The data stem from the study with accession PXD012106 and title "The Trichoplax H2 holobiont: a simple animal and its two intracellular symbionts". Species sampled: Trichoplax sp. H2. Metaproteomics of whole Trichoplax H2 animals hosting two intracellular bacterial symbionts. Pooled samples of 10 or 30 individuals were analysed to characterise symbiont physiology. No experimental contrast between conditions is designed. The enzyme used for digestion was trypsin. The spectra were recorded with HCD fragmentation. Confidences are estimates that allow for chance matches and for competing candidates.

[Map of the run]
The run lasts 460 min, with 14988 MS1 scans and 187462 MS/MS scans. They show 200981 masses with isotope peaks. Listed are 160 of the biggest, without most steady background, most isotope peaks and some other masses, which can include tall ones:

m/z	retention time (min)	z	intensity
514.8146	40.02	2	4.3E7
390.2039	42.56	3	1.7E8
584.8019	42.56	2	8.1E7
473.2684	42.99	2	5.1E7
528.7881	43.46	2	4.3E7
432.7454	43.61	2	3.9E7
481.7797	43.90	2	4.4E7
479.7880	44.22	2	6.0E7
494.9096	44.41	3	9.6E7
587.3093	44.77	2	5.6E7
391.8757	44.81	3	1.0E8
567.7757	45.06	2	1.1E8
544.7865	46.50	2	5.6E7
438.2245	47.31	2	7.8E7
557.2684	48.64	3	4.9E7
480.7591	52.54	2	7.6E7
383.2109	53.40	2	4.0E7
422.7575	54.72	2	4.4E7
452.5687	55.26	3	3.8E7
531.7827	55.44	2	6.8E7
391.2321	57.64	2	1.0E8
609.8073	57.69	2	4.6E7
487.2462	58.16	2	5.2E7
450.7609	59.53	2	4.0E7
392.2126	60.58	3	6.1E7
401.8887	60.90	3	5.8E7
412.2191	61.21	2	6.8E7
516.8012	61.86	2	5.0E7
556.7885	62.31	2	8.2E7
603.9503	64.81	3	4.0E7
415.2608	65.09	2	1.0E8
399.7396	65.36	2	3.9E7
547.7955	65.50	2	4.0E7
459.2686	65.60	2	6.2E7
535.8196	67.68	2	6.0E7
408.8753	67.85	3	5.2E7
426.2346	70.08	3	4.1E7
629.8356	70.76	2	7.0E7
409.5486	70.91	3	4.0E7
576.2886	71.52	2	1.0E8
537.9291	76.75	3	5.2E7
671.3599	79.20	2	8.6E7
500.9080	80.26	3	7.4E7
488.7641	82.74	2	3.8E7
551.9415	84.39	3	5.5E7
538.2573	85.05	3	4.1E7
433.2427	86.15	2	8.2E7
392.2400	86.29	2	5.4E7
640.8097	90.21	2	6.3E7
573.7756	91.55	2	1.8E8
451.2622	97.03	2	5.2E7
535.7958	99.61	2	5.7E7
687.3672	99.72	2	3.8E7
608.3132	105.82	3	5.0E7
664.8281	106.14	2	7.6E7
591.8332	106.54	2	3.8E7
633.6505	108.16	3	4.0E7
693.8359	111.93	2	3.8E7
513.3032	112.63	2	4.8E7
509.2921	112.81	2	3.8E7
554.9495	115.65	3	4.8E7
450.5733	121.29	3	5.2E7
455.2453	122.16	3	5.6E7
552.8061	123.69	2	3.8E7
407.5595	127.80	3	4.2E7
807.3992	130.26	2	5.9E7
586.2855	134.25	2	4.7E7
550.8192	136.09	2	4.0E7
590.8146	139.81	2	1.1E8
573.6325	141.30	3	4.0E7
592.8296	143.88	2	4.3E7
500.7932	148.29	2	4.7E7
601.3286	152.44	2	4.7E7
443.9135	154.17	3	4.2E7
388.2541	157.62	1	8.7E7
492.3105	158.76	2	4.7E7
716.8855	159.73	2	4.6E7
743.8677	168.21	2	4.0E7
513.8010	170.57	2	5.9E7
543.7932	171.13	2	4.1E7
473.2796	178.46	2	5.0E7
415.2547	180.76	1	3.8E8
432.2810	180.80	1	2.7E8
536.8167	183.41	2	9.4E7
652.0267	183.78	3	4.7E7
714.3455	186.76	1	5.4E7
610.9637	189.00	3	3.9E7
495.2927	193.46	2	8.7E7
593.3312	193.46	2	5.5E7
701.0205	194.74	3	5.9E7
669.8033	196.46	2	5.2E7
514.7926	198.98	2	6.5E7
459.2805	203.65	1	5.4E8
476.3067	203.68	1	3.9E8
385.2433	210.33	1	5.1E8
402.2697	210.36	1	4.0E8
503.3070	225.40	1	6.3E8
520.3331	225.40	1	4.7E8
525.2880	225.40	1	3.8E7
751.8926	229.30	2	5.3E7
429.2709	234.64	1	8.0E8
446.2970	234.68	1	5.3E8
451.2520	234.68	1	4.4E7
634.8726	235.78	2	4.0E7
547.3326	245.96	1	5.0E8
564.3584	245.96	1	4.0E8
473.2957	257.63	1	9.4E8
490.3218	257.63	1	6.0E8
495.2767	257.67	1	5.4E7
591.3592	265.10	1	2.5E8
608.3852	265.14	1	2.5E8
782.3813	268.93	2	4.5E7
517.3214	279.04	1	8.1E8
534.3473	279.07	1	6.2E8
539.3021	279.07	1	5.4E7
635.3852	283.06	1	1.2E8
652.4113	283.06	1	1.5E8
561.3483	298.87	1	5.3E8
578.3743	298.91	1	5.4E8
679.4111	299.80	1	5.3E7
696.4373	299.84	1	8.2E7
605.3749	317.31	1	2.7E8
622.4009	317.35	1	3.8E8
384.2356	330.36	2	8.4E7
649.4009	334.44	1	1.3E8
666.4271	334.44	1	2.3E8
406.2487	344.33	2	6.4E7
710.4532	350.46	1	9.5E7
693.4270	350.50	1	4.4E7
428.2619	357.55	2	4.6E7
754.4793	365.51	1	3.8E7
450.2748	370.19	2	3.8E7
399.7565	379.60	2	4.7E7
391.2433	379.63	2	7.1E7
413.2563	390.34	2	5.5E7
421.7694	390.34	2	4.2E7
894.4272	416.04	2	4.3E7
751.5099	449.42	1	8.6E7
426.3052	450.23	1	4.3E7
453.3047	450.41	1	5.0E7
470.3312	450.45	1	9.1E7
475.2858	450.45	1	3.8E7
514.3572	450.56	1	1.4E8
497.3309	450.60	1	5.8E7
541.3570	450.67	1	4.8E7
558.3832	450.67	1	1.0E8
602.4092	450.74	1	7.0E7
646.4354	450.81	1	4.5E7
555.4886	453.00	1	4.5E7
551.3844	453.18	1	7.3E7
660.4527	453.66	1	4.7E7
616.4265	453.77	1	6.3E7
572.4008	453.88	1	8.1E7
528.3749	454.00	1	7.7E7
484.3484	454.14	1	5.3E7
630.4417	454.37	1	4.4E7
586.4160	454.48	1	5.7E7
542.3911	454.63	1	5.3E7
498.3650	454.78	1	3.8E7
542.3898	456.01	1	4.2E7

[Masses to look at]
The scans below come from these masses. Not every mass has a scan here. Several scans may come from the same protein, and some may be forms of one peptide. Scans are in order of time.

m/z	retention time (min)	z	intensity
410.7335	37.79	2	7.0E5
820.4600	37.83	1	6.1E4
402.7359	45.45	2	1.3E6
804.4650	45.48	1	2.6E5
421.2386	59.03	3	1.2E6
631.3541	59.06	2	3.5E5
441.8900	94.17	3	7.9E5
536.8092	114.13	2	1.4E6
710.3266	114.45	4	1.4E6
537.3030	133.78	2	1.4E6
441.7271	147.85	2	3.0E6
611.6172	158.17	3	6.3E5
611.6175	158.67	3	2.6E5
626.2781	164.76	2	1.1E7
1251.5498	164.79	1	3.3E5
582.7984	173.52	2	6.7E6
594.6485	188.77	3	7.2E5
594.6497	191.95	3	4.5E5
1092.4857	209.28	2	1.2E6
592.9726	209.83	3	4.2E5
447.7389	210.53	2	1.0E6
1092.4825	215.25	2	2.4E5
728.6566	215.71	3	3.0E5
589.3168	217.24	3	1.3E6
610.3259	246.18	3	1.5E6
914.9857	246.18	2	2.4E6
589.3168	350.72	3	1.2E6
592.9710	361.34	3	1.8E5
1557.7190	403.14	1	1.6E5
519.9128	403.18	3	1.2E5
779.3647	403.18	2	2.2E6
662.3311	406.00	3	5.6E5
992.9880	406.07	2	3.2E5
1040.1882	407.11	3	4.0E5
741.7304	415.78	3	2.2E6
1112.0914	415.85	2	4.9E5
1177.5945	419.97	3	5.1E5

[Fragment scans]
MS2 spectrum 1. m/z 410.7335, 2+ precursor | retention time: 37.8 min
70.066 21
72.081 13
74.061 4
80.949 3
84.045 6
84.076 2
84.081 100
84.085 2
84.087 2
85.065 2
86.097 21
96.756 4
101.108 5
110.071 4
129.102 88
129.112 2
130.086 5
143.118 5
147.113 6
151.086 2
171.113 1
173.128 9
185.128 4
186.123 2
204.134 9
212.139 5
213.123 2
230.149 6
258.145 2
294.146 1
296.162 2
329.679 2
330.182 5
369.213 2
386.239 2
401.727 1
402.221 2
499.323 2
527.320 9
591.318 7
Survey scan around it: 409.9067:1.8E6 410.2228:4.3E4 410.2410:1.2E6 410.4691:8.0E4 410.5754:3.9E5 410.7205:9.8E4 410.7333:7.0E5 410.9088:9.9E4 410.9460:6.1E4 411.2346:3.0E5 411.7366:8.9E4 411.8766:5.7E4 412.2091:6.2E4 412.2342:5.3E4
Peptide: KTPSLM[Oxidation]K
Match probability: 90%
Peak assignments: 70.07 -> imm. P; 74.06 -> imm. T; 84.08 -> imm. K-NH3; 86.10 -> imm. L/I; 101.11 -> a1; 129.10 -> y1-H2O; 130.09 -> y1-NH3; 147.11 -> y1; 212.14 -> b2-H2O; 213.12 -> b2-NH3; 230.15 -> b2; 294.15 -> y2; 296.16 -> y5 2+; 401.73 -> precursor-H2O 2+; 402.22 -> precursor-NH3 2+; 499.32 -> a5; 527.32 -> b5; 591.32 -> y5

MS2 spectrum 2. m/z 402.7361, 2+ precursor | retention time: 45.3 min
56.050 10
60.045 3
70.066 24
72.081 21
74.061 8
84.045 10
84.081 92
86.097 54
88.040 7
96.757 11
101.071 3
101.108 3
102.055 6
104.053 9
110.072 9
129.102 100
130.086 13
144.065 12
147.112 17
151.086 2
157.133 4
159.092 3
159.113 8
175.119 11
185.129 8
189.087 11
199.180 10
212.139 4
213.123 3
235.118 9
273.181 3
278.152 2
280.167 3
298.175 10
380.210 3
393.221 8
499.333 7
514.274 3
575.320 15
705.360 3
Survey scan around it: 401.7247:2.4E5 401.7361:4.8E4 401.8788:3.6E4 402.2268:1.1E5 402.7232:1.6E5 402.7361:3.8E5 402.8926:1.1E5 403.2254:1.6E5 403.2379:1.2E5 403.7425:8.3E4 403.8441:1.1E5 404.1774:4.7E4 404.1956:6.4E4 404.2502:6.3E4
Against scan 1, the neutral mass is about 15.99 Da lighter. Shared peaks include scan 1's y1. Shifted by that mass: scan 1's y2 to 278.15, y5 to 575.32.
Peptide: KTPSLMK
Match probability: 90%
Peak assignments: 60.05 -> imm. S; 70.07 -> imm. P; 74.06 -> imm. T; 84.08 -> imm. K-NH3; 86.10 -> imm. L/I; 101.11 -> a1; 104.05 -> imm. M; 129.10 -> y1-H2O; 130.09 -> y1-NH3; 147.11 -> y1; 212.14 -> b2-H2O; 213.12 -> b2-NH3; 278.15 -> y2; 280.17 -> PSL-H2O internal; 298.18 -> PSL internal; 575.32 -> y5

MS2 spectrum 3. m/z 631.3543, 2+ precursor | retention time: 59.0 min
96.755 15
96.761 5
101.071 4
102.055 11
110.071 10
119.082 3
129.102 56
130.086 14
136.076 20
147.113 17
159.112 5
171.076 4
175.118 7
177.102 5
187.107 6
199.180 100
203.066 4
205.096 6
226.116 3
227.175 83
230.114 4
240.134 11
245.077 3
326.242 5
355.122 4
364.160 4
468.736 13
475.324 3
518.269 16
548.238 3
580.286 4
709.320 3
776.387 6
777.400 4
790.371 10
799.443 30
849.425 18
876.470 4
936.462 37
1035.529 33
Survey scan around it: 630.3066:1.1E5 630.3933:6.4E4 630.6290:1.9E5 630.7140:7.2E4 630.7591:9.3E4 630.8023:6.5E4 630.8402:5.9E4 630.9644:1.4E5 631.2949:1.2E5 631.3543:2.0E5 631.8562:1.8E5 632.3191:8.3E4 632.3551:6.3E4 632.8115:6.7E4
Peptide: LIVSGSDDKTVK
Match probability: 85%
Peak assignments: 129.10 -> y1-H2O; 130.09 -> y1-NH3; 147.11 -> y1; 159.11 -> VS-CO internal; 187.11 -> VS internal; 199.18 -> a2; 203.07 -> SD internal; 227.18 -> b2; 326.24 -> b3; 468.74 -> y9 2+; 475.32 -> y4; 518.27 -> y10 2+; 849.43 -> y8; 936.46 -> y9; 1035.53 -> y10

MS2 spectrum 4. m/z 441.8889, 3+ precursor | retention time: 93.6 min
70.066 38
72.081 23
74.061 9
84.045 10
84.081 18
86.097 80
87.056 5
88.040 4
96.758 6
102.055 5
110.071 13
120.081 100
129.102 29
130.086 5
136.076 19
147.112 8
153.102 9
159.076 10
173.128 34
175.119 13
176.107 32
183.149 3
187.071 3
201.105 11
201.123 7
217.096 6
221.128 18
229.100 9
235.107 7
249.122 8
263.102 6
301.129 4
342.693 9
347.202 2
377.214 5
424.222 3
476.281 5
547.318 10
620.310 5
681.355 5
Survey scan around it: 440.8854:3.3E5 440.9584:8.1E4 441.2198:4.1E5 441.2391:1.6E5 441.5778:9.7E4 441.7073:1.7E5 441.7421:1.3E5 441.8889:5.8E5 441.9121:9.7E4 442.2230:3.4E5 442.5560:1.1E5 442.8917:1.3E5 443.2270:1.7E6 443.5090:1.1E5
Peptide: FTPMYHAVTTR
Match probability: 99%
Peak assignments: 70.07 -> imm. P; 72.08 -> imm. V; 74.06 -> imm. T; 110.07 -> imm. H; 120.08 -> imm. F; 136.08 -> imm. Y; 173.13 -> VT-CO internal; 175.12 -> y1; 201.11 -> PM-CO internal; 201.12 -> VT internal; 221.13 -> a2; 229.10 -> PM internal; 249.12 -> b2; 301.13 -> YH internal; 342.69 -> y6 2+; 377.21 -> y3; 424.22 -> y7 2+; 476.28 -> y4; 547.32 -> y5

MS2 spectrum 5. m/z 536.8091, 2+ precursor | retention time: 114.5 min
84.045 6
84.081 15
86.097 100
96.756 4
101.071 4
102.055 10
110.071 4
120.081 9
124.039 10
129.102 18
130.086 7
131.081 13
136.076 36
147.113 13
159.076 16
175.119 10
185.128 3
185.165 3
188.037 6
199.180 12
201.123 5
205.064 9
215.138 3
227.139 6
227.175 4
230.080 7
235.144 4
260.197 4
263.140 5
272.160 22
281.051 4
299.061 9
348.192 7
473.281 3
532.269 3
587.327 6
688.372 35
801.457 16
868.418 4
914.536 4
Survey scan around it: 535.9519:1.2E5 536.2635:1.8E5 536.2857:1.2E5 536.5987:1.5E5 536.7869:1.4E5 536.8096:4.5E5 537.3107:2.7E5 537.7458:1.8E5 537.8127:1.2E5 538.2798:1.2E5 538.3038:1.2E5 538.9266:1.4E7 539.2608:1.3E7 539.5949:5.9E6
Peptide: SALITNNLAR
Match probability: 99%
Peak assignments: 86.10 -> imm. L/I; 131.08 -> a2; 159.08 -> b2; 175.12 -> y1; 185.13 -> AL internal; 199.18 -> LI-CO internal; 215.14 -> IT internal; 227.18 -> LI internal; 272.16 -> b3; 473.28 -> y4; 587.33 -> y5; 688.37 -> y6; 801.46 -> y7; 914.54 -> y8

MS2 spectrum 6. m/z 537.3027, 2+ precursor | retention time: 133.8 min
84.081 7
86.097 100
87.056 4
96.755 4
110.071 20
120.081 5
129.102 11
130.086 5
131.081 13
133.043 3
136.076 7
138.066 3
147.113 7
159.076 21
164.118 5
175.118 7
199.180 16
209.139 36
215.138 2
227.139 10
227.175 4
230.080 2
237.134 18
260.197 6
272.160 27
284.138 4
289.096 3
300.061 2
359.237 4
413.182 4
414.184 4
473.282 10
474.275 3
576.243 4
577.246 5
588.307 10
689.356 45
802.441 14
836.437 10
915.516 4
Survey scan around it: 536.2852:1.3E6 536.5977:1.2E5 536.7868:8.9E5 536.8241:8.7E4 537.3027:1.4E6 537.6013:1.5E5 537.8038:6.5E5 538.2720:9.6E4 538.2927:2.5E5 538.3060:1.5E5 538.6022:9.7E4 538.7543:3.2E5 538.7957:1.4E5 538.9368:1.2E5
Relative to scan 5, this peptide measures about 0.99 Da heavier. Recurring here: that scan's b2, b3, y1 and y4. Moved by the same mass: scan 5's y5 to 588.31, y6 to 689.36, y7 to 802.44, y8 to 915.52.
Peptide: SALITN[Deamidated]NLAR
Match probability: 90%
Lower-ranked matches: SALITNN[Deamidated]LAR 10%
Same sequence; the site is what is uncertain.
Peak assignments for the first candidate: 86.10 -> imm. L/I; 87.06 -> imm. N; 131.08 -> a2; 159.08 -> b2; 175.12 -> y1; 199.18 -> LI-CO internal; 215.14 -> IT internal; 227.18 -> LI internal; 272.16 -> b3; 359.24 -> y3; 473.28 -> y4; 588.31 -> y5; 689.36 -> y6; 802.44 -> y7; 915.52 -> y8

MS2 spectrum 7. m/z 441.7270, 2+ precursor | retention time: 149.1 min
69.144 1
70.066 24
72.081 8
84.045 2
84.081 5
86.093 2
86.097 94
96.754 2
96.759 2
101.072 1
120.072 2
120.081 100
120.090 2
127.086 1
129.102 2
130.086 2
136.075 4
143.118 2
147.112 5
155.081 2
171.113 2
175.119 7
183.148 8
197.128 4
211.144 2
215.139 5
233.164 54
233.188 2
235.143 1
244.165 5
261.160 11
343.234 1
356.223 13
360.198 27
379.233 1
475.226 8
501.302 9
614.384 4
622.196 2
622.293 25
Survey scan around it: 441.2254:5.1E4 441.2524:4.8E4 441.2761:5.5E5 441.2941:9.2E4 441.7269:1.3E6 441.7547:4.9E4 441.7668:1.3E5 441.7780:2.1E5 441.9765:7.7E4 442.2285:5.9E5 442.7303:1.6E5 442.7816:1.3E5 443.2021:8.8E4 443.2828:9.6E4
Peptide: no reliable match

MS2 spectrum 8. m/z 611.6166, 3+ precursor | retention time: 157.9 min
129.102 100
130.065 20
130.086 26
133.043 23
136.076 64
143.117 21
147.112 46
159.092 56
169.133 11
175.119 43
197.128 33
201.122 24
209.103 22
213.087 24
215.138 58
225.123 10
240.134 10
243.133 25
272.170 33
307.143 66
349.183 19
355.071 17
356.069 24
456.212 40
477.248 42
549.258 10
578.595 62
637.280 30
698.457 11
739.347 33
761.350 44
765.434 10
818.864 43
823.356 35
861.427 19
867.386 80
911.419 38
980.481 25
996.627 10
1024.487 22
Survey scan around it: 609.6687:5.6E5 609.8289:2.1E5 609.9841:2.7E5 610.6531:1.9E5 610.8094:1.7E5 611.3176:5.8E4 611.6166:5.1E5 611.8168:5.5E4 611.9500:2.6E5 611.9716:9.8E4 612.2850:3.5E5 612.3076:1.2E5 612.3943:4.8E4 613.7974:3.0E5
Peptide: VPDNRELGEWC[Carbamidomethyl]GLC[Carbamidomethyl]K
Match probability: 99%
Peak assignments: 129.10 -> y1-H2O; 130.09 -> y1-NH3; 133.04 -> imm. C(cam); 147.11 -> y1; 159.09 -> imm. W; 169.13 -> a2; 197.13 -> b2; 307.14 -> y2; 477.25 -> y4; 578.60 -> y14 3+; 637.28 -> y5; 761.35 -> y12 2+; 818.86 -> y13 2+; 823.36 -> y6; 867.39 -> y14 2+

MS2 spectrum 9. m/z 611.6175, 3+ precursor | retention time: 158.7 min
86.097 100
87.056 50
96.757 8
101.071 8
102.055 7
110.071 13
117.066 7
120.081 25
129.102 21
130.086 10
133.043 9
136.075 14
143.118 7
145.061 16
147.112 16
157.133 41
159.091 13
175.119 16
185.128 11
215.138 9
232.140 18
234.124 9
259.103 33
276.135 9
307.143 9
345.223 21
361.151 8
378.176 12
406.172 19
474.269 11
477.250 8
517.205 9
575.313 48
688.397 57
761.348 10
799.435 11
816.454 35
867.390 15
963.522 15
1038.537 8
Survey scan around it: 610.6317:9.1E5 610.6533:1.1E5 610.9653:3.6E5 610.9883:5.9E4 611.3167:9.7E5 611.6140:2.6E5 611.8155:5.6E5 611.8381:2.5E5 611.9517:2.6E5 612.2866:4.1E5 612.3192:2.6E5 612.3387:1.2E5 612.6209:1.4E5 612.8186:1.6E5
Same precursor as scan 8. Shared peaks include scan 8's y1, y2, y4, y12 2+ and y14 2+.
Peptide: VPDNRELGEWC[Carbamidomethyl]GLC[Carbamidomethyl]K
Match probability: 90%
Peak assignments: 86.10 -> imm. L/I; 87.06 -> imm. N; 102.06 -> imm. E; 129.10 -> y1-H2O; 130.09 -> y1-NH3; 133.04 -> imm. C(cam); 147.11 -> y1; 159.09 -> imm. W; 307.14 -> y2; 477.25 -> y4; 761.35 -> y12 2+; 867.39 -> y14 2+
Likely interfering peptide: SGNFQITELGR (2+, m/z 611.32): 145.06 -> b2; 175.12 -> y1; 232.14 -> y2; 259.10 -> b3; 345.22 -> y3; 406.17 -> b4; 474.27 -> y4; 575.31 -> y5; 688.40 -> y6; 816.45 -> y7; 963.52 -> y8

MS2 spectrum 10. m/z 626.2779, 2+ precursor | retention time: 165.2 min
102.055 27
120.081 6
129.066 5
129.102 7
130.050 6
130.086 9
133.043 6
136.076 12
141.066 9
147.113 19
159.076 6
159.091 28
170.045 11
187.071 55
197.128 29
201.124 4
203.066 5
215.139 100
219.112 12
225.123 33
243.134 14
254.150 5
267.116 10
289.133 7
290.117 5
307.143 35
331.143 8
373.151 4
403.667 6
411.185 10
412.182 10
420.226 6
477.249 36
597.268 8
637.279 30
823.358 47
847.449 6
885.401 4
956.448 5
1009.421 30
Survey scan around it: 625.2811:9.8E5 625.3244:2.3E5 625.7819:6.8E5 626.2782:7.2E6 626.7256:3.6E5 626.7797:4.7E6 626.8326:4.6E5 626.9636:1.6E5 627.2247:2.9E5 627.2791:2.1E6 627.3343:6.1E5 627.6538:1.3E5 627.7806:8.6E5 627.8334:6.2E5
Compared with scan 8, the neutral mass is about 581.29 Da lighter. Recurring here: that scan's y1, y2, y4, y5 and y6.
Peptide: ELGEWC[Carbamidomethyl]GLC[Carbamidomethyl]K
Match probability: 99%
Peak assignments: 102.06 -> a1; 129.10 -> y1-H2O; 130.09 -> y1-NH3; 133.04 -> imm. C(cam); 147.11 -> y1; 159.08 -> GE-CO internal; 159.09 -> imm. W; 187.07 -> GE internal; 215.14 -> a2; 225.12 -> b2-H2O; 243.13 -> b2; 289.13 -> y2-H2O; 290.12 -> y2-NH3; 307.14 -> y2; 331.14 -> C[Carbamidomethyl]GL internal; 373.15 -> GEW internal; 403.67 -> y6-NH3 2+; 411.19 -> b4-H2O; 412.18 -> y6 2+; 420.23 -> y3; 477.25 -> y4; 597.27 -> b5-H2O; 637.28 -> y5; 823.36 -> y6; 1009.42 -> y8

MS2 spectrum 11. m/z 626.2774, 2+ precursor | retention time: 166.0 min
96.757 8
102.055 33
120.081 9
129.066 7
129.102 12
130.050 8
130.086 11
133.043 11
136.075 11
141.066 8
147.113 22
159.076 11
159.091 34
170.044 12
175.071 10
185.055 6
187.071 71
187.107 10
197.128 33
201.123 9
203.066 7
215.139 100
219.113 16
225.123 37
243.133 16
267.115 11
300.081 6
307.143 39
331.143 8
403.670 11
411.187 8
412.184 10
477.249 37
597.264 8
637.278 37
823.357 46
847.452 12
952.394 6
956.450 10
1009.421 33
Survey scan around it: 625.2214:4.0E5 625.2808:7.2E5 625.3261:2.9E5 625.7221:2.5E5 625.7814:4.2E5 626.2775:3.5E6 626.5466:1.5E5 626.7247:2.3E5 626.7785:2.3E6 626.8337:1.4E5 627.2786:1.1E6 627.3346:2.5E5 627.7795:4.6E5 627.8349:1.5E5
Same precursor as scan 10. Shared peaks include that scan's b2, y1, y2, y4, y5, y6, y6 2+ and y8.
Peptide: ELGEWC[Carbamidomethyl]GLC[Carbamidomethyl]K
Match probability: 99%
Peak assignments: 102.06 -> a1; 129.10 -> y1-H2O; 130.09 -> y1-NH3; 133.04 -> imm. C(cam); 147.11 -> y1; 159.08 -> GE-CO internal; 159.09 -> imm. W; 187.07 -> GE internal; 215.14 -> a2; 225.12 -> b2-H2O; 243.13 -> b2; 307.14 -> y2; 331.14 -> C[Carbamidomethyl]GL internal; 403.67 -> y6-NH3 2+; 411.19 -> b4-H2O; 412.18 -> y6 2+; 477.25 -> y4; 597.26 -> b5-H2O; 637.28 -> y5; 823.36 -> y6; 952.39 -> y7; 1009.42 -> y8

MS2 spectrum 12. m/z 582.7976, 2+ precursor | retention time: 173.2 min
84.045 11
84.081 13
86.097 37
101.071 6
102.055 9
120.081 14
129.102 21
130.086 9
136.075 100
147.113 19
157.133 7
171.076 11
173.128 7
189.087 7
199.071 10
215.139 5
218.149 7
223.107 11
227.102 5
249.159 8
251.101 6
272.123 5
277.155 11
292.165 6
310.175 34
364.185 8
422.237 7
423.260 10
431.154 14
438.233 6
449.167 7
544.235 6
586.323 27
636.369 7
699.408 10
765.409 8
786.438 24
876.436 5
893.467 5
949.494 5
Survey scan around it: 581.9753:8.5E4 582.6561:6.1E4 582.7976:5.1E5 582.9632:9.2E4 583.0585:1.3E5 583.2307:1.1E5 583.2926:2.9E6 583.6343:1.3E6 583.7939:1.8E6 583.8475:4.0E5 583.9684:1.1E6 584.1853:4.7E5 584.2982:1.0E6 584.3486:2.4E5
Peptide: DGVQEITGFAK
Match probability: 99%
Peak assignments: 84.05 -> imm. E-H2O; 84.08 -> imm. K-NH3; 86.10 -> imm. L/I; 101.07 -> imm. Q; 102.06 -> imm. E; 120.08 -> imm. F; 129.10 -> y1-H2O; 130.09 -> y1-NH3; 147.11 -> y1; 218.15 -> y2; 272.12 -> b3; 310.18 -> y6-NH3 2+; 422.24 -> y4; 438.23 -> y8-H2O 2+; 636.37 -> y6; 765.41 -> y7; 876.44 -> y8-NH3; 893.47 -> y8
Likely interfering peptide: ESYSIYIYK (2+, m/z 583.29): 423.26 -> y3; 586.32 -> y4; 699.41 -> y5; 786.44 -> y6; 949.49 -> y7

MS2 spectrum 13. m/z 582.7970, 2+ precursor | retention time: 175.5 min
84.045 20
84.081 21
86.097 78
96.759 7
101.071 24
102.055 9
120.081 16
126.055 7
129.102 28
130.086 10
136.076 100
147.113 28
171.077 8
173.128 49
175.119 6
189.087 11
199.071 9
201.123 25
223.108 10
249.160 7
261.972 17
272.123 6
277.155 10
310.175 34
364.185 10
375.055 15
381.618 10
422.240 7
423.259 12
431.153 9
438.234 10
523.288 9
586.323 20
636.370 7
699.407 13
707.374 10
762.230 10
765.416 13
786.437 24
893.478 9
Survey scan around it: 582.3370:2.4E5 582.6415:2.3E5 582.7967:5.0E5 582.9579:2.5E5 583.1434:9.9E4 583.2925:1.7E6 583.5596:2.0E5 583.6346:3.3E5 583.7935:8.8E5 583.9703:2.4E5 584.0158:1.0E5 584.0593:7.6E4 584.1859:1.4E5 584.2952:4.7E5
The same precursor as scan 12, but 2 min later. Recurring here: scan 12's b3, y1, y4, y6, y7 and y8.
Peptide: DGVQEITGFAK
Match probability: 99%
Peak assignments: 84.05 -> imm. E-H2O; 84.08 -> imm. K-NH3; 86.10 -> imm. L/I; 101.07 -> imm. Q; 102.06 -> imm. E; 120.08 -> imm. F; 129.10 -> y1-H2O; 130.09 -> y1-NH3; 147.11 -> y1; 201.12 -> y2-NH3; 272.12 -> b3; 310.18 -> y6-NH3 2+; 422.24 -> y4; 438.23 -> y8-H2O 2+; 523.29 -> y5; 636.37 -> y6; 765.42 -> y7; 893.48 -> y8
Likely interfering peptide: ESYSIYIYK (2+, m/z 583.29): 423.26 -> y3; 586.32 -> y4; 699.41 -> y5; 786.44 -> y6

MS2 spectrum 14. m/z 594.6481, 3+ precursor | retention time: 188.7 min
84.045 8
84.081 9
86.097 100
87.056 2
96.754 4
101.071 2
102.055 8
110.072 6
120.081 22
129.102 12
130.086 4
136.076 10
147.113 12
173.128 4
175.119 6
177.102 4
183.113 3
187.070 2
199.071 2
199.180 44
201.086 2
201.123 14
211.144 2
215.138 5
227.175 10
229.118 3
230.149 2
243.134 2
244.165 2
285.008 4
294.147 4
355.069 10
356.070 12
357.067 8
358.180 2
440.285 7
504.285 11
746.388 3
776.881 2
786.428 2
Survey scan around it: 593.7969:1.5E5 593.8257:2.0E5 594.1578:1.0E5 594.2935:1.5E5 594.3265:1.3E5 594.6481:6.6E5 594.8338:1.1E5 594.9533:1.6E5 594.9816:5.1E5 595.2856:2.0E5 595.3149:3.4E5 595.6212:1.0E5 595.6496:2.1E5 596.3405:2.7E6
Peptide: LIEALC[Carbamidomethyl]AEHQIPLM[Oxidation]K
Match probability: 90%
Peak assignments: 84.05 -> imm. E-H2O; 84.08 -> imm. K-NH3; 86.10 -> imm. L/I; 101.07 -> imm. Q; 102.06 -> imm. E; 110.07 -> imm. H; 129.10 -> y1-H2O; 130.09 -> y1-NH3; 147.11 -> y1; 199.18 -> a2; 201.09 -> EA internal; 211.14 -> IP internal; 215.14 -> IE-CO internal; 227.18 -> b2; 230.15 -> y2-CH4SO; 243.13 -> IE internal; 294.15 -> y2; 358.18 -> PLM[Oxidation] internal; 440.29 -> y4-CH4SO; 504.29 -> y4

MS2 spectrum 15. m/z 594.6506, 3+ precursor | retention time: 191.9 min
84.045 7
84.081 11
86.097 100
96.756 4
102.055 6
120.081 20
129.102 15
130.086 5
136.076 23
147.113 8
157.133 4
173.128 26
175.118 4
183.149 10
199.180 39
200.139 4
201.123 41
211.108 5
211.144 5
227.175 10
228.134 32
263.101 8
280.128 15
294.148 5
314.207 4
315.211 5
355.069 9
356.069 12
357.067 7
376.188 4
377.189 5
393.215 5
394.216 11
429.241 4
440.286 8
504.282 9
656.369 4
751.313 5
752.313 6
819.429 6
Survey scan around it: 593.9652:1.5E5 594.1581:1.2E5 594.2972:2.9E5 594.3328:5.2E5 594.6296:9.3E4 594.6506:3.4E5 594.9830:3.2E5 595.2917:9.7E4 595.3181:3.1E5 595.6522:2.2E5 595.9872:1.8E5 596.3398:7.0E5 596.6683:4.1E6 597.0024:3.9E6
The same precursor as scan 14, but 3 min later. Shared peaks include that scan's b2, y1, y2 and y4.
Peptide: LIEALC[Carbamidomethyl]AEHQIPLM[Oxidation]K
Match probability: 90%
Peak assignments: 84.05 -> imm. E-H2O; 84.08 -> imm. K-NH3; 86.10 -> imm. L/I; 102.06 -> imm. E; 129.10 -> y1-H2O; 130.09 -> y1-NH3; 147.11 -> y1; 199.18 -> a2; 227.18 -> b2; 294.15 -> y2; 440.29 -> y4-CH4SO; 504.28 -> y4

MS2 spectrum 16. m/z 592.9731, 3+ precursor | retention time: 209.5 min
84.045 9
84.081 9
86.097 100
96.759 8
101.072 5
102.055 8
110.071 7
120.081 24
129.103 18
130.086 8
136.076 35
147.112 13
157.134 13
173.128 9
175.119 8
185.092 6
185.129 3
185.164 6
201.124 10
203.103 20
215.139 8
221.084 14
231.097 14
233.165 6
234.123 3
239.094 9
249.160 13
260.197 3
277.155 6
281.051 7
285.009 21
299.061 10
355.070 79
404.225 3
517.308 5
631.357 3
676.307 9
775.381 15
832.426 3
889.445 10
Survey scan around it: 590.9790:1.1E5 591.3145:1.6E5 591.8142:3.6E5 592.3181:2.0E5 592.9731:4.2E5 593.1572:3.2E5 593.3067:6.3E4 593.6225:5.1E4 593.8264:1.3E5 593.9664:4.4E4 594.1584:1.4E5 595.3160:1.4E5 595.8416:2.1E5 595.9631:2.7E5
Peptide: HFDYLVIGGGSGGLASAR
Match probability: 90%
Peak assignments: 86.10 -> imm. L/I; 110.07 -> imm. H; 120.08 -> imm. F; 136.08 -> imm. Y; 175.12 -> y1; 404.23 -> y4; 517.31 -> y5; 631.36 -> y7; 676.31 -> b5; 775.38 -> b6; 832.43 -> y10; 889.45 -> y11

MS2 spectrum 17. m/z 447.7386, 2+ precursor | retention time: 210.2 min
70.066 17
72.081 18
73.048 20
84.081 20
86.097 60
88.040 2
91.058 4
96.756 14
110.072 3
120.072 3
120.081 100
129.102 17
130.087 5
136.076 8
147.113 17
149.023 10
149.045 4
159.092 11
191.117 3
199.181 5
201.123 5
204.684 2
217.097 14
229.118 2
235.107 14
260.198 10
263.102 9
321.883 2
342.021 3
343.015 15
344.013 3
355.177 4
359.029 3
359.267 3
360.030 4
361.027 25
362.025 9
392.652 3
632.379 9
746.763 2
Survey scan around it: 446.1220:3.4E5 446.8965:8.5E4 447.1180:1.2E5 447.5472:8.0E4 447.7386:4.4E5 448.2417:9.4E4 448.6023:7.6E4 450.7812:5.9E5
Peptide: FDWSVIK
Match probability: 95%
Peak assignments: 72.08 -> imm. V; 84.08 -> imm. K-NH3; 86.10 -> imm. L/I; 88.04 -> imm. D; 120.08 -> imm. F; 129.10 -> y1-H2O; 130.09 -> y1-NH3; 147.11 -> y1; 159.09 -> imm. W; 235.11 -> a2; 260.20 -> y2; 263.10 -> b2; 359.27 -> y3; 632.38 -> y5

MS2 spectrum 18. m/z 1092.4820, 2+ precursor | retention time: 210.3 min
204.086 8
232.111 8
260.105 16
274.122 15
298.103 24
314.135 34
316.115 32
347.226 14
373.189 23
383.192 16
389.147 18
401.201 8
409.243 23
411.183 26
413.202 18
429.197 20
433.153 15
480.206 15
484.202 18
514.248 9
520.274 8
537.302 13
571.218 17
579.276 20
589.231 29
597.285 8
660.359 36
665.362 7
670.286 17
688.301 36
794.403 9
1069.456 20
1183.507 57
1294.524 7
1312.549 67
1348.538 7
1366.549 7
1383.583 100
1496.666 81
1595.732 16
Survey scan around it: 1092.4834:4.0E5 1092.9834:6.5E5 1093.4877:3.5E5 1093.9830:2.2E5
Peptide: EADLC[Carbamidomethyl]VLAENC[Carbamidomethyl]DEQQYVK
Match probability: 99%
Peak assignments: 232.11 -> C[Carbamidomethyl]V-CO internal; 260.11 -> C[Carbamidomethyl]V internal; 274.12 -> LC[Carbamidomethyl] internal; 298.10 -> b3-H2O; 316.12 -> b3; 373.19 -> LC[Carbamidomethyl]V internal; 389.15 -> DLC[Carbamidomethyl] internal; 401.20 -> a4; 409.24 -> y3; 411.18 -> b4-H2O; 429.20 -> b4; 520.27 -> y4-NH3; 537.30 -> y4; 571.22 -> b5-H2O; 589.23 -> b5; 665.36 -> y5; 670.29 -> b6-H2O; 688.30 -> b6; 794.40 -> y6; 1069.46 -> y8; 1183.51 -> y9; 1294.52 -> y10-H2O; 1312.55 -> y10; 1366.55 -> y11-NH3; 1383.58 -> y11; 1496.67 -> y12; 1595.73 -> y13

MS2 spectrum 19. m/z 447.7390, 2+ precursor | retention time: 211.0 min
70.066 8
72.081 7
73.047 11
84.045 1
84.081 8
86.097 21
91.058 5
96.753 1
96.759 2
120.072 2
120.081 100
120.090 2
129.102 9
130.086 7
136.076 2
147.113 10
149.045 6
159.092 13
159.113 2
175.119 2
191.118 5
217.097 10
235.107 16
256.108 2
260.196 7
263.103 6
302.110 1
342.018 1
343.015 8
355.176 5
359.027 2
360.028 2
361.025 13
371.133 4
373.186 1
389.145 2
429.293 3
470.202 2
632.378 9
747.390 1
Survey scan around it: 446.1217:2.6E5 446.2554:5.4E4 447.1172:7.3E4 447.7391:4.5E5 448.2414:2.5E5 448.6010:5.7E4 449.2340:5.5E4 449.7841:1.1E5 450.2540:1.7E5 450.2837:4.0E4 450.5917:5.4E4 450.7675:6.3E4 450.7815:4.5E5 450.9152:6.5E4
The same precursor as scan 17. Recurring here: scan 17's b2, y1, y2 and y5.
Peptide: FDWSVIK
Match probability: 95%
Peak assignments: 72.08 -> imm. V; 84.08 -> imm. K-NH3; 86.10 -> imm. L/I; 120.08 -> imm. F; 129.10 -> y1-H2O; 130.09 -> y1-NH3; 147.11 -> y1; 159.09 -> imm. W; 235.11 -> a2; 260.20 -> y2; 263.10 -> b2; 355.18 -> WSV-H2O internal; 371.13 -> DWS-H2O internal; 373.19 -> WSV internal; 389.15 -> DWS internal; 632.38 -> y5; 747.39 -> y6

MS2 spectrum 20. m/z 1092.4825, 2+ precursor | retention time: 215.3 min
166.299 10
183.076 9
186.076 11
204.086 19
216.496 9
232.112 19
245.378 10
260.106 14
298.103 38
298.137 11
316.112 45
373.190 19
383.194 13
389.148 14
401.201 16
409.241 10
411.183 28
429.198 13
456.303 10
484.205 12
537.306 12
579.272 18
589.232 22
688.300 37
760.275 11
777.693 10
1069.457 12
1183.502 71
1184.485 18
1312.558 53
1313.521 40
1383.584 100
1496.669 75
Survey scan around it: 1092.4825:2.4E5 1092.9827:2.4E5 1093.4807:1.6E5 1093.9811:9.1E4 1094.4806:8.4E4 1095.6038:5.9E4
Same precursor as scan 18, but 5 min later. The peaks in common include scan 18's b6, y3, y4, y8, y9, y10, y11 and y12.
Peptide: EADLC[Carbamidomethyl]VLAENC[Carbamidomethyl]DEQQYVK
Match probability: 99%
Peak assignments: 183.08 -> b2-H2O; 232.11 -> C[Carbamidomethyl]V-CO internal; 260.11 -> C[Carbamidomethyl]V internal; 298.10 -> b3-H2O; 316.11 -> b3; 373.19 -> LC[Carbamidomethyl]V internal; 389.15 -> DLC[Carbamidomethyl] internal; 401.20 -> a4; 409.24 -> y3; 411.18 -> b4-H2O; 429.20 -> b4; 537.31 -> y4; 589.23 -> b5; 688.30 -> b6; 1069.46 -> y8; 1183.50 -> y9; 1312.56 -> y10; 1383.58 -> y11; 1496.67 -> y12

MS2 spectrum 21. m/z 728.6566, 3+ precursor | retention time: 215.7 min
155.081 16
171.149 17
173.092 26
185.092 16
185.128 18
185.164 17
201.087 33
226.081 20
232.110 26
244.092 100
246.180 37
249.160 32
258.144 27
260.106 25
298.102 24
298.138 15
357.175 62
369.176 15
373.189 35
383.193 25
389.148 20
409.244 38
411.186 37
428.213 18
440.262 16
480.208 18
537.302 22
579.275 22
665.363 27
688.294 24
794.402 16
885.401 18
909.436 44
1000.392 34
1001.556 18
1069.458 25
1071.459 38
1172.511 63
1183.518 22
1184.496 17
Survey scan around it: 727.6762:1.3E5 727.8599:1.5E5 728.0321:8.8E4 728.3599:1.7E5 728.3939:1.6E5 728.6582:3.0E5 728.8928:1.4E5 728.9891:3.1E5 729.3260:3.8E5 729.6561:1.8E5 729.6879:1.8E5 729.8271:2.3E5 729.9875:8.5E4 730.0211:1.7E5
Same neutral mass as scan 18, in a different charge state, but 5 min later. Recurring here: that scan's b6, y3, y4, y5, y6 and y8.
Peptide: EADLC[Carbamidomethyl]VLAENC[Carbamidomethyl]DEQQYVK
Match probability: 99%
Peak assignments: 173.09 -> a2; 201.09 -> b2; 246.18 -> y2; 298.10 -> b3-H2O; 373.19 -> LC[Carbamidomethyl]V internal; 389.15 -> DLC[Carbamidomethyl] internal; 409.24 -> y3; 411.19 -> b4-H2O; 428.21 -> LAEN internal; 537.30 -> y4; 665.36 -> y5; 688.29 -> b6; 794.40 -> y6; 909.44 -> y7; 1069.46 -> y8

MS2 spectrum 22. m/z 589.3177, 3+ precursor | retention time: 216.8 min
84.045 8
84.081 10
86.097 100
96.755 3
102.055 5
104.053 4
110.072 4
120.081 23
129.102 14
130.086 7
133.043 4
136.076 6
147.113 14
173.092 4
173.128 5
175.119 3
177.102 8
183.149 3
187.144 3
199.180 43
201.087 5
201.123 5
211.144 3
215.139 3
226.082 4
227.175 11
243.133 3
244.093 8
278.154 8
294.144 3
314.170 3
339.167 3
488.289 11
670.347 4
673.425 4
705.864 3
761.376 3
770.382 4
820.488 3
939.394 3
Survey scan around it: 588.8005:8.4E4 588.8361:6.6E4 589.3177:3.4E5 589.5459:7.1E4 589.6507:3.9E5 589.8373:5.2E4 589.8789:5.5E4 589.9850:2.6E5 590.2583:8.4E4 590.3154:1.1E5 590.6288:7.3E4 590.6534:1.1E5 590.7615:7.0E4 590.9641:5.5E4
Relative to scan 14, this peptide measures about 15.99 Da lighter. Recurring here: scan 14's b2 and y1. Moved by the same mass: scan 14's y2 to 278.15, y4 to 488.29.
Peptide: LIEALC[Carbamidomethyl]AEHQIPLMK
Match probability: 90%
Peak assignments: 84.05 -> imm. E-H2O; 84.08 -> imm. K-NH3; 86.10 -> imm. L/I; 102.06 -> imm. E; 104.05 -> imm. M; 110.07 -> imm. H; 129.10 -> y1-H2O; 130.09 -> y1-NH3; 133.04 -> imm. C(cam); 147.11 -> y1; 173.09 -> EA-CO internal; 183.15 -> IP-CO internal; 199.18 -> a2; 201.09 -> EA internal; 211.14 -> IP internal; 215.14 -> IE-CO internal; 227.18 -> b2; 243.13 -> IE internal; 278.15 -> y2; 314.17 -> IEA internal; 488.29 -> y4; 670.35 -> y11 2+; 705.86 -> y12 2+; 761.38 -> y13-H2O 2+; 770.38 -> y13 2+

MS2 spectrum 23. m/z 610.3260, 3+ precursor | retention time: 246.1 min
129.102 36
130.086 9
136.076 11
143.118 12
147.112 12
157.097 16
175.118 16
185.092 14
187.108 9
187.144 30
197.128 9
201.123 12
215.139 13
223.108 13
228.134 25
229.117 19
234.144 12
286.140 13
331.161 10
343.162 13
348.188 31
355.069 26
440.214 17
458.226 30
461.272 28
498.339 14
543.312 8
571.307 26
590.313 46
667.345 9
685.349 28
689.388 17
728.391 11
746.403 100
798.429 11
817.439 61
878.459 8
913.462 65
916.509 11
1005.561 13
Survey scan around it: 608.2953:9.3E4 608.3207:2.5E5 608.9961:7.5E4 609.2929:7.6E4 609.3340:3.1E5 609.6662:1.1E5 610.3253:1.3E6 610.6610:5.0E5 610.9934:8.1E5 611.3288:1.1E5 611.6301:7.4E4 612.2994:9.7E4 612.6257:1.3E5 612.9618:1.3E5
Peptide: SPTTAINLDVAGVELNSK
Match probability: 99%
Peak assignments: 129.10 -> y1-H2O; 130.09 -> y1-NH3; 147.11 -> y1; 157.10 -> a2; 185.09 -> b2; 201.12 -> LD-CO internal; 228.13 -> IN internal; 229.12 -> LD internal; 234.14 -> y2; 286.14 -> b3; 331.16 -> y3-NH3; 343.16 -> NLD internal; 348.19 -> y3; 440.21 -> b5-H2O; 458.23 -> b5; 461.27 -> y4; 543.31 -> a6; 571.31 -> b6; 590.31 -> y5; 667.35 -> b7-H2O; 685.35 -> b7; 689.39 -> y6; 728.39 -> y7-H2O; 746.40 -> y7; 798.43 -> b8; 817.44 -> y8; 913.46 -> b9; 916.51 -> y9

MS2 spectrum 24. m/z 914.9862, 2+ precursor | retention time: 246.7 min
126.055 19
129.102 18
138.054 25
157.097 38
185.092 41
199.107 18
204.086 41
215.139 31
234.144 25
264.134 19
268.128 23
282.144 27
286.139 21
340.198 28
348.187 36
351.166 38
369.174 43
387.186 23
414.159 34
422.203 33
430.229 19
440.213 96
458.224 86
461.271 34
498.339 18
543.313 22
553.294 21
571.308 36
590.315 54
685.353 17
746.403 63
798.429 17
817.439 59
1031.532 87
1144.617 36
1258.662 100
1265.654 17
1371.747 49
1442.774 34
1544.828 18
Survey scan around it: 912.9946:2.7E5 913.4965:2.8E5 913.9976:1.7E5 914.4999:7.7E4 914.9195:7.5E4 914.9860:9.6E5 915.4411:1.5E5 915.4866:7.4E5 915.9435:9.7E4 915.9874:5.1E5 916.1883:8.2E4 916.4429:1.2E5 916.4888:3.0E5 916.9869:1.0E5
Same neutral mass as scan 23, in a different charge state. Recurring here: that scan's b7, b8, y2, y3, y4, y5, y7 and y8.
Peptide: SPTTAINLDVAGVELNSK
Match probability: 99%
Peak assignments: 129.10 -> y1-H2O; 157.10 -> a2; 185.09 -> b2; 199.11 -> PT internal; 234.14 -> y2; 268.13 -> b3-H2O; 286.14 -> b3; 348.19 -> y3; 369.17 -> b4-H2O; 387.19 -> b4; 430.23 -> a5; 440.21 -> b5-H2O; 458.22 -> b5; 461.27 -> y4; 543.31 -> a6; 553.29 -> b6-H2O; 571.31 -> b6; 590.32 -> y5; 685.35 -> b7; 746.40 -> y7; 798.43 -> b8; 817.44 -> y8; 1031.53 -> y10; 1144.62 -> y11; 1258.66 -> y12; 1371.75 -> y13; 1442.77 -> y14

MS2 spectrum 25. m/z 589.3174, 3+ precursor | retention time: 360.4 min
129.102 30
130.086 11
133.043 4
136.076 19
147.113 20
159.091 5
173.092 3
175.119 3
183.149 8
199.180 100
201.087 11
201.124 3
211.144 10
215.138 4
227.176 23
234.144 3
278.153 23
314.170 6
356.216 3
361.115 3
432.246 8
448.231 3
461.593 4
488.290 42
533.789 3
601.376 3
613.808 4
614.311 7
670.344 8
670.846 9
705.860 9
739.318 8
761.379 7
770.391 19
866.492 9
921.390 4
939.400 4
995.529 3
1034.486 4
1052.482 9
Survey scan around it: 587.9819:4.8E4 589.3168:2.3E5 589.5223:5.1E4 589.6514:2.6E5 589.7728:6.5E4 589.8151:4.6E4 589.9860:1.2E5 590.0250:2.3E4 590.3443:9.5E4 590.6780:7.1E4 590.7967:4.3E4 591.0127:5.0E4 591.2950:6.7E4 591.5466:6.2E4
Same precursor as scan 22, but 144 min later. Recurring here: that scan's b2, y1, y2, y4, y11 2+, y12 2+ and y13 2+.
Peptide: LIEALC[Carbamidomethyl]AEHQIPLMK
Match probability: 99%
Peak assignments: 129.10 -> y1-H2O; 130.09 -> y1-NH3; 133.04 -> imm. C(cam); 147.11 -> y1; 173.09 -> EA-CO internal; 183.15 -> IP-CO internal; 199.18 -> a2; 201.09 -> EA internal; 211.14 -> IP internal; 227.18 -> b2; 278.15 -> y2; 314.17 -> IEA internal; 356.22 -> b3; 361.12 -> C[Carbamidomethyl]AE internal; 488.29 -> y4; 533.79 -> y9 2+; 601.38 -> y5; 613.81 -> y10 2+; 670.34 -> y11 2+; 670.85 -> y11 2+ isotope; 705.86 -> y12 2+; 761.38 -> y13-H2O 2+; 770.39 -> y13 2+; 866.49 -> y7; 995.53 -> y8

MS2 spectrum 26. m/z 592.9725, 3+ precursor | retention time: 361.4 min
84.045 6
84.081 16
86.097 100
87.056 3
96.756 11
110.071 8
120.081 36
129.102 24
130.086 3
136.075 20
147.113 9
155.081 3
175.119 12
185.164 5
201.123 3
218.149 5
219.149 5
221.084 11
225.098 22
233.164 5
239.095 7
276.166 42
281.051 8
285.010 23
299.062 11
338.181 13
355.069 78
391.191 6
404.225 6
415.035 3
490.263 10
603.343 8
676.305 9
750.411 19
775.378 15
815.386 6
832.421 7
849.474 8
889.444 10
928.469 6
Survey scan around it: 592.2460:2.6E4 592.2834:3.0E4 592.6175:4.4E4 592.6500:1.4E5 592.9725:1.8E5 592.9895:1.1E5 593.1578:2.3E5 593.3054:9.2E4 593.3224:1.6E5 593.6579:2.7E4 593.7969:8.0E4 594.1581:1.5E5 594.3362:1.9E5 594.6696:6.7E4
Same precursor as scan 16, but 152 min later. Recurring here: that scan's b5, b6, y1, y4, y10 and y11.
Peptide: HFDYLVIGGGSGGLASAR
Match probability: 90%
Peak assignments: 86.10 -> imm. L/I; 110.07 -> imm. H; 120.08 -> imm. F; 136.08 -> imm. Y; 175.12 -> y1; 404.23 -> y4; 676.31 -> b5; 775.38 -> b6; 815.39 -> y10-NH3; 832.42 -> y10; 889.44 -> y11

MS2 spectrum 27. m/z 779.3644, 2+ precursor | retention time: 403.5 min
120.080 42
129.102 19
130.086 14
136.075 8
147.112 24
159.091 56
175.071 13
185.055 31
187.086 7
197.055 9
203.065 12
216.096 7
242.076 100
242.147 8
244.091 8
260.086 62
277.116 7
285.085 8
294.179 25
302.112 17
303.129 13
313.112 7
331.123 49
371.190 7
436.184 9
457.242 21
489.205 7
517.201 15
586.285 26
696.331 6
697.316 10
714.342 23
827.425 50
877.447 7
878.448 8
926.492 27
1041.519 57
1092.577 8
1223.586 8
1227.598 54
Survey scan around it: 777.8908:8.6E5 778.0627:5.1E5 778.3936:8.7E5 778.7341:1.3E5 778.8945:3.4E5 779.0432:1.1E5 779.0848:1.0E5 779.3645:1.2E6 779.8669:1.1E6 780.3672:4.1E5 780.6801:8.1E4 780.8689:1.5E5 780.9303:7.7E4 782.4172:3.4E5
Peptide: DSGAWDVLQEYFK
Match probability: 99%
Peak assignments: 120.08 -> imm. F; 129.10 -> y1-H2O; 130.09 -> y1-NH3; 136.08 -> imm. Y; 147.11 -> y1; 159.09 -> imm. W; 175.07 -> a2; 185.06 -> b2-H2O; 203.07 -> b2; 216.10 -> SGA internal; 242.08 -> b3-H2O; 242.15 -> LQ internal; 260.09 -> b3; 294.18 -> y2; 302.11 -> WD internal; 303.13 -> a4; 313.11 -> b4-H2O; 331.12 -> b4; 371.19 -> LQE internal; 457.24 -> y3; 489.21 -> a5; 517.20 -> b5; 586.29 -> y4; 696.33 -> y5-H2O; 697.32 -> y5-NH3; 714.34 -> y5; 827.43 -> y6; 926.49 -> y7; 1041.52 -> y8; 1227.60 -> y9

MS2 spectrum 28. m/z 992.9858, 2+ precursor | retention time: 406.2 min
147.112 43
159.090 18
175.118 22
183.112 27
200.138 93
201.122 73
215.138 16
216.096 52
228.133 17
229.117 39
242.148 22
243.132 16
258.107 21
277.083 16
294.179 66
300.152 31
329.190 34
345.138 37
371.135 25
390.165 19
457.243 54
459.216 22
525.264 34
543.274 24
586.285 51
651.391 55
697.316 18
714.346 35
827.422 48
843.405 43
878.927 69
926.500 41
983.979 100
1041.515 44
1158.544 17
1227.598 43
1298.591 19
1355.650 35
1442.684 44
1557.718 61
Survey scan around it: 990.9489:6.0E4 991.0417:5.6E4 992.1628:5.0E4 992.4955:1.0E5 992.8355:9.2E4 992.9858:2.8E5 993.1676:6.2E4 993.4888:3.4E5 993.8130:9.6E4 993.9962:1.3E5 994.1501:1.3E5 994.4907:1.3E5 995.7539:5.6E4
Relative to scan 27, the neutral mass is about 427.24 Da heavier. Recurring here: scan 27's y2, y3, y4, y5, y6, y7, y8 and y9.
Peptide: EVAKDSGAWDVLQEYFK
Match probability: 99%
Peak assignments: 147.11 -> y1; 159.09 -> imm. W; 200.14 -> AK internal; 201.12 -> a2; 216.10 -> SGA internal; 229.12 -> b2; 242.15 -> LQ internal; 258.11 -> QE internal; 294.18 -> y2; 300.15 -> b3; 457.24 -> y3; 525.26 -> b5-H2O; 543.27 -> b5; 586.29 -> y4; 697.32 -> y5-NH3; 714.35 -> y5; 827.42 -> y6; 843.41 -> y14 2+; 878.93 -> y15 2+; 926.50 -> y7; 983.98 -> precursor-H2O 2+; 1041.52 -> y8; 1158.54 -> b11; 1227.60 -> y9; 1355.65 -> y11; 1442.68 -> y12; 1557.72 -> y13

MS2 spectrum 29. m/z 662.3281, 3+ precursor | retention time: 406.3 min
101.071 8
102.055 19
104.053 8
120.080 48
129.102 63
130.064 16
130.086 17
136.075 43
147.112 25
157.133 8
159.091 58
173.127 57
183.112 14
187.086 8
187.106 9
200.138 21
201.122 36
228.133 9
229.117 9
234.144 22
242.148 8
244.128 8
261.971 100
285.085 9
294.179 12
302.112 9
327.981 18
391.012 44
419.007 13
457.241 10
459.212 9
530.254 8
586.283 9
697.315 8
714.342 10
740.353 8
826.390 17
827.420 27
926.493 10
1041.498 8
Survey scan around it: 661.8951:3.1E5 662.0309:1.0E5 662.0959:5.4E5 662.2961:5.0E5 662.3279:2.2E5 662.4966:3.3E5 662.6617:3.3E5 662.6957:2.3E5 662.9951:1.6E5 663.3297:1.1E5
Same neutral mass as scan 28, at another charge and at about the same time. Shared peaks include that scan's b2, y1, y2, y3, y4, y5, y6 and y7.
Peptide: EVAKDSGAWDVLQEYFK
Match probability: 99%
Peak assignments: 101.07 -> imm. Q; 102.06 -> a1; 120.08 -> imm. F; 129.10 -> y1-H2O; 130.09 -> y1-NH3; 136.08 -> imm. Y; 147.11 -> y1; 159.09 -> imm. W; 200.14 -> AK internal; 201.12 -> a2; 229.12 -> b2; 242.15 -> LQ internal; 244.13 -> KD internal; 294.18 -> y2; 302.11 -> WD internal; 457.24 -> y3; 586.28 -> y4; 697.32 -> y5-NH3; 714.34 -> y5; 740.35 -> b8-H2O; 827.42 -> y6; 926.49 -> y7

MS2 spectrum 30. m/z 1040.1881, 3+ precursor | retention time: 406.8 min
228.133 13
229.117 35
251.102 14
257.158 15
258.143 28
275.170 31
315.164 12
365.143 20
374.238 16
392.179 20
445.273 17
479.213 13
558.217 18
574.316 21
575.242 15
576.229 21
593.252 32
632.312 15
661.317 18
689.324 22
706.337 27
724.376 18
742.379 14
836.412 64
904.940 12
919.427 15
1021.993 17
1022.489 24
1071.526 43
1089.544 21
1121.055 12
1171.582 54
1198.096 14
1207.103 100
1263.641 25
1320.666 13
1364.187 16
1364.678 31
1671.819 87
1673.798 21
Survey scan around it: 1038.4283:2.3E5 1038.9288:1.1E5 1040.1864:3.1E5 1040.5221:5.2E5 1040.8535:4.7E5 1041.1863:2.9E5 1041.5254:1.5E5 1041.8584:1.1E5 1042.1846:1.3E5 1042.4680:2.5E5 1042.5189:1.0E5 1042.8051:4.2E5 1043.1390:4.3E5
Peptide: LDYSNIATVVFSHPPMGTVGLTEDEAVQK
Match probability: 99%
Peak assignments: 228.13 -> NI internal; 229.12 -> b2; 251.10 -> YS internal; 257.16 -> y2-H2O; 258.14 -> y2-NH3; 275.17 -> y2; 315.16 -> SNI internal; 365.14 -> YSN internal; 374.24 -> y3; 392.18 -> b3; 445.27 -> y4; 479.21 -> b4; 574.32 -> y5; 575.24 -> b5-H2O; 576.23 -> b5-NH3; 593.25 -> b5; 706.34 -> b6; 836.41 -> y16 2+; 904.94 -> y17 2+; 919.43 -> y8; 1021.99 -> y19 2+; 1022.49 -> y19 2+ isotope; 1071.53 -> y20 2+; 1089.54 -> y10; 1121.06 -> y21 2+; 1171.58 -> y22 2+; 1198.10 -> y23-H2O 2+; 1207.10 -> y23 2+; 1263.64 -> y24 2+; 1320.67 -> y25 2+; 1364.19 -> y26 2+; 1364.68 -> y26 2+ isotope; 1671.82 -> y16

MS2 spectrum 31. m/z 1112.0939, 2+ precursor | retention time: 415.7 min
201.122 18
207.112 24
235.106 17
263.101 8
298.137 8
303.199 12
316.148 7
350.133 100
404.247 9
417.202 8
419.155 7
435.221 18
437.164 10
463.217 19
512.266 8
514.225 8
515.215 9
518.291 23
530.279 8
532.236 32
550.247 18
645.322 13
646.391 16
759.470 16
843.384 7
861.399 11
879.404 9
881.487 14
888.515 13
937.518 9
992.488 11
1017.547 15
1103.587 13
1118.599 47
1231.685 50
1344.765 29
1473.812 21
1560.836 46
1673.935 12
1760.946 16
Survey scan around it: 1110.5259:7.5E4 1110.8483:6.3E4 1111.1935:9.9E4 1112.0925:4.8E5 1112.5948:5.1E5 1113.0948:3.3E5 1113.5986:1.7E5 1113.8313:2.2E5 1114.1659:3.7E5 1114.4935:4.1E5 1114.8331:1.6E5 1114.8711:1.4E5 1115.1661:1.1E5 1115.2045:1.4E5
Peptide: SFDISLSEIITEELKNTGVK
Match probability: 99%
Peak assignments: 201.12 -> IS internal; 207.11 -> a2; 235.11 -> b2; 263.10 -> FD internal; 298.14 -> DIS-H2O internal; 303.20 -> y3; 316.15 -> DIS internal; 350.13 -> b3; 404.25 -> y4; 435.22 -> a4; 463.22 -> b4; 518.29 -> y5; 532.24 -> b5-H2O; 550.25 -> b5; 645.32 -> b6-H2O; 646.39 -> y6; 759.47 -> y7; 861.40 -> b8-H2O; 879.40 -> b8; 888.52 -> y8; 937.52 -> y17 2+; 992.49 -> b9; 1017.55 -> y9; 1118.60 -> y10; 1231.69 -> y11; 1344.77 -> y12; 1473.81 -> y13; 1560.84 -> y14; 1673.94 -> y15; 1760.95 -> y16

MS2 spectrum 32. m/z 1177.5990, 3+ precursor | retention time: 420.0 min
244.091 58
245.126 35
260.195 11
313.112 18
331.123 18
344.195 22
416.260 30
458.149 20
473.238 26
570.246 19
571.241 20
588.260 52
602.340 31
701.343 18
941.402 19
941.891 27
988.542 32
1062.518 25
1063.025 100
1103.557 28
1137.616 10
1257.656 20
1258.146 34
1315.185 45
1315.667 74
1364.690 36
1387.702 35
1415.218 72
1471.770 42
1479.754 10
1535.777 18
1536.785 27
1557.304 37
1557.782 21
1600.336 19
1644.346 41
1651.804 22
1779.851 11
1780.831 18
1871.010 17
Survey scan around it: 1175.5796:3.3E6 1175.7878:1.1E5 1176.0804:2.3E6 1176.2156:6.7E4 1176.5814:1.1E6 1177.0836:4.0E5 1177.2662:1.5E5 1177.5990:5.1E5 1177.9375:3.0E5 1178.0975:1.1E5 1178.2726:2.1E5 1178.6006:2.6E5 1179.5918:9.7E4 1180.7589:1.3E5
Peptide: NESSGLLTVDLQTEGDIKEIANVDC[Carbamidomethyl]LLWAIGR selected as M+1
Match probability: 90%
Peak assignments: 244.09 -> b2; 313.11 -> b3-H2O; 331.12 -> b3; 416.26 -> y4; 458.15 -> b5-NH3; 570.25 -> b6-H2O; 571.24 -> b6-NH3; 588.26 -> b6; 602.34 -> y5; 701.34 -> b7; 988.54 -> y8; 1063.03 -> b20-H2O 2+; 1103.56 -> y9; 1315.19 -> y23 2+; 1364.69 -> y24 2+; 1387.70 -> y12; 1415.22 -> y25 2+; 1471.77 -> y26 2+; 1557.78 -> b28 2+; 1600.34 -> y29 2+; 1871.01 -> y16

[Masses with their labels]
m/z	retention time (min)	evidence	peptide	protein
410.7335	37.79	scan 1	KTPSLM[Oxidation]K	Glutathione reductase (B3RLQ8)
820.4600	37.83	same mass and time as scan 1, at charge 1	KTPSLM[Oxidation]K	Glutathione reductase (B3RLQ8)
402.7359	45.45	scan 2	KTPSLMK	Glutathione reductase (B3RLQ8)
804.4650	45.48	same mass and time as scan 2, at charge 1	KTPSLMK	Glutathione reductase (B3RLQ8)
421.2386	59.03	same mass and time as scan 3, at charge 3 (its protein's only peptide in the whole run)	LIVSGSDDKTVK	Uncharacterized protein (B3SC86) (rests on one peptide)
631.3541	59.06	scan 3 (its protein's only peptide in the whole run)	LIVSGSDDKTVK	Uncharacterized protein (B3SC86) (rests on one peptide)
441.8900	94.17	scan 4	FTPMYHAVTTR	Glutathione reductase (B3RLQ8)
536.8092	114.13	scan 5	SALITNNLAR	40S ribosomal protein S12 (B3S0X8)
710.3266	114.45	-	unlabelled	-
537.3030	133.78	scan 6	SALITN[Deamidated]NLAR (site uncertain)	40S ribosomal protein S12 (B3S0X8)
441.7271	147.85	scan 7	unlabelled	-
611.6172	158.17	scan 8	VPDNRELGEWC[Carbamidomethyl]GLC[Carbamidomethyl]K	40S ribosomal protein S12 (B3S0X8)
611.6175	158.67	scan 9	VPDNRELGEWC[Carbamidomethyl]GLC[Carbamidomethyl]K	40S ribosomal protein S12 (B3S0X8)
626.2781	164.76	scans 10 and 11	ELGEWC[Carbamidomethyl]GLC[Carbamidomethyl]K	40S ribosomal protein S12 (B3S0X8)
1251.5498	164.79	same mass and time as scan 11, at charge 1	ELGEWC[Carbamidomethyl]GLC[Carbamidomethyl]K	40S ribosomal protein S12 (B3S0X8)
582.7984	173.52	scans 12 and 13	DGVQEITGFAK	Glutathione reductase (B3RLQ8)
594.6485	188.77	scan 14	LIEALC[Carbamidomethyl]AEHQIPLM[Oxidation]K	40S ribosomal protein S12 (B3S0X8)
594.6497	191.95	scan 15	LIEALC[Carbamidomethyl]AEHQIPLM[Oxidation]K	40S ribosomal protein S12 (B3S0X8)
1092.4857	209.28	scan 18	EADLC[Carbamidomethyl]VLAENC[Carbamidomethyl]DEQQYVK	40S ribosomal protein S12 (B3S0X8)
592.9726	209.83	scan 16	HFDYLVIGGGSGGLASAR	Glutathione reductase (B3RLQ8)
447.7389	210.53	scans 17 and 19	FDWSVIK	Glutathione reductase (B3RLQ8)
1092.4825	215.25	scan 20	EADLC[Carbamidomethyl]VLAENC[Carbamidomethyl]DEQQYVK	40S ribosomal protein S12 (B3S0X8)
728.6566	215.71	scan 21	EADLC[Carbamidomethyl]VLAENC[Carbamidomethyl]DEQQYVK	40S ribosomal protein S12 (B3S0X8)
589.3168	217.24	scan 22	LIEALC[Carbamidomethyl]AEHQIPLMK	40S ribosomal protein S12 (B3S0X8)
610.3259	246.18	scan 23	SPTTAINLDVAGVELNSK	Glutathione reductase (B3RLQ8)
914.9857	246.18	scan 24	SPTTAINLDVAGVELNSK	Glutathione reductase (B3RLQ8)
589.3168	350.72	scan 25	LIEALC[Carbamidomethyl]AEHQIPLMK	40S ribosomal protein S12 (B3S0X8)
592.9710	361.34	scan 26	HFDYLVIGGGSGGLASAR	Glutathione reductase (B3RLQ8)
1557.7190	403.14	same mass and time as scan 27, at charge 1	DSGAWDVLQEYFK	40S ribosomal protein S12 (B3S0X8)
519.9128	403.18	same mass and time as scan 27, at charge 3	DSGAWDVLQEYFK	40S ribosomal protein S12 (B3S0X8)
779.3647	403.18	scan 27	DSGAWDVLQEYFK	40S ribosomal protein S12 (B3S0X8)
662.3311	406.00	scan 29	EVAKDSGAWDVLQEYFK	40S ribosomal protein S12 (B3S0X8)
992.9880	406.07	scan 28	EVAKDSGAWDVLQEYFK	40S ribosomal protein S12 (B3S0X8)
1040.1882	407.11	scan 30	LDYSNIATVVFSHPPMGTVGLTEDEAVQK	Glutathione reductase (B3RLQ8)
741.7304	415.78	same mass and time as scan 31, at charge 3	SFDISLSEIITEELKNTGVK	Glutathione reductase (B3RLQ8)
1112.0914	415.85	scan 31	SFDISLSEIITEELKNTGVK	Glutathione reductase (B3RLQ8)
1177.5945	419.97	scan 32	NESSGLLTVDLQTEGDIKEIANVDC[Carbamidomethyl]LLWAIGR selected as M+1	Glutathione reductase (B3RLQ8)

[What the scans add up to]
- Scans 1, 2, 4, 12, 13, 16, 17, 19, 23, 24, 26, 30, 31 and 32: 9 peptides of Glutathione reductase (TRIADDRAFT_52087, B3RLQ8, Trichoplax adhaerens). These scans cover residues 8-25, 82-88, 109-119, 208-227, 240-289, 341-369 and 382-399 of its 457 residues.
- Scans 5, 6, 8, 9, 10, 11, 14, 15, 18, 20, 21, 22, 25, 27, 28 and 29: 7 peptides of 40S ribosomal protein S12 (TRIADDRAFT_36212, B3S0X8, Trichoplax adhaerens). These scans cover residues 35-44, 57-104 and 124-140 of its 145 residues.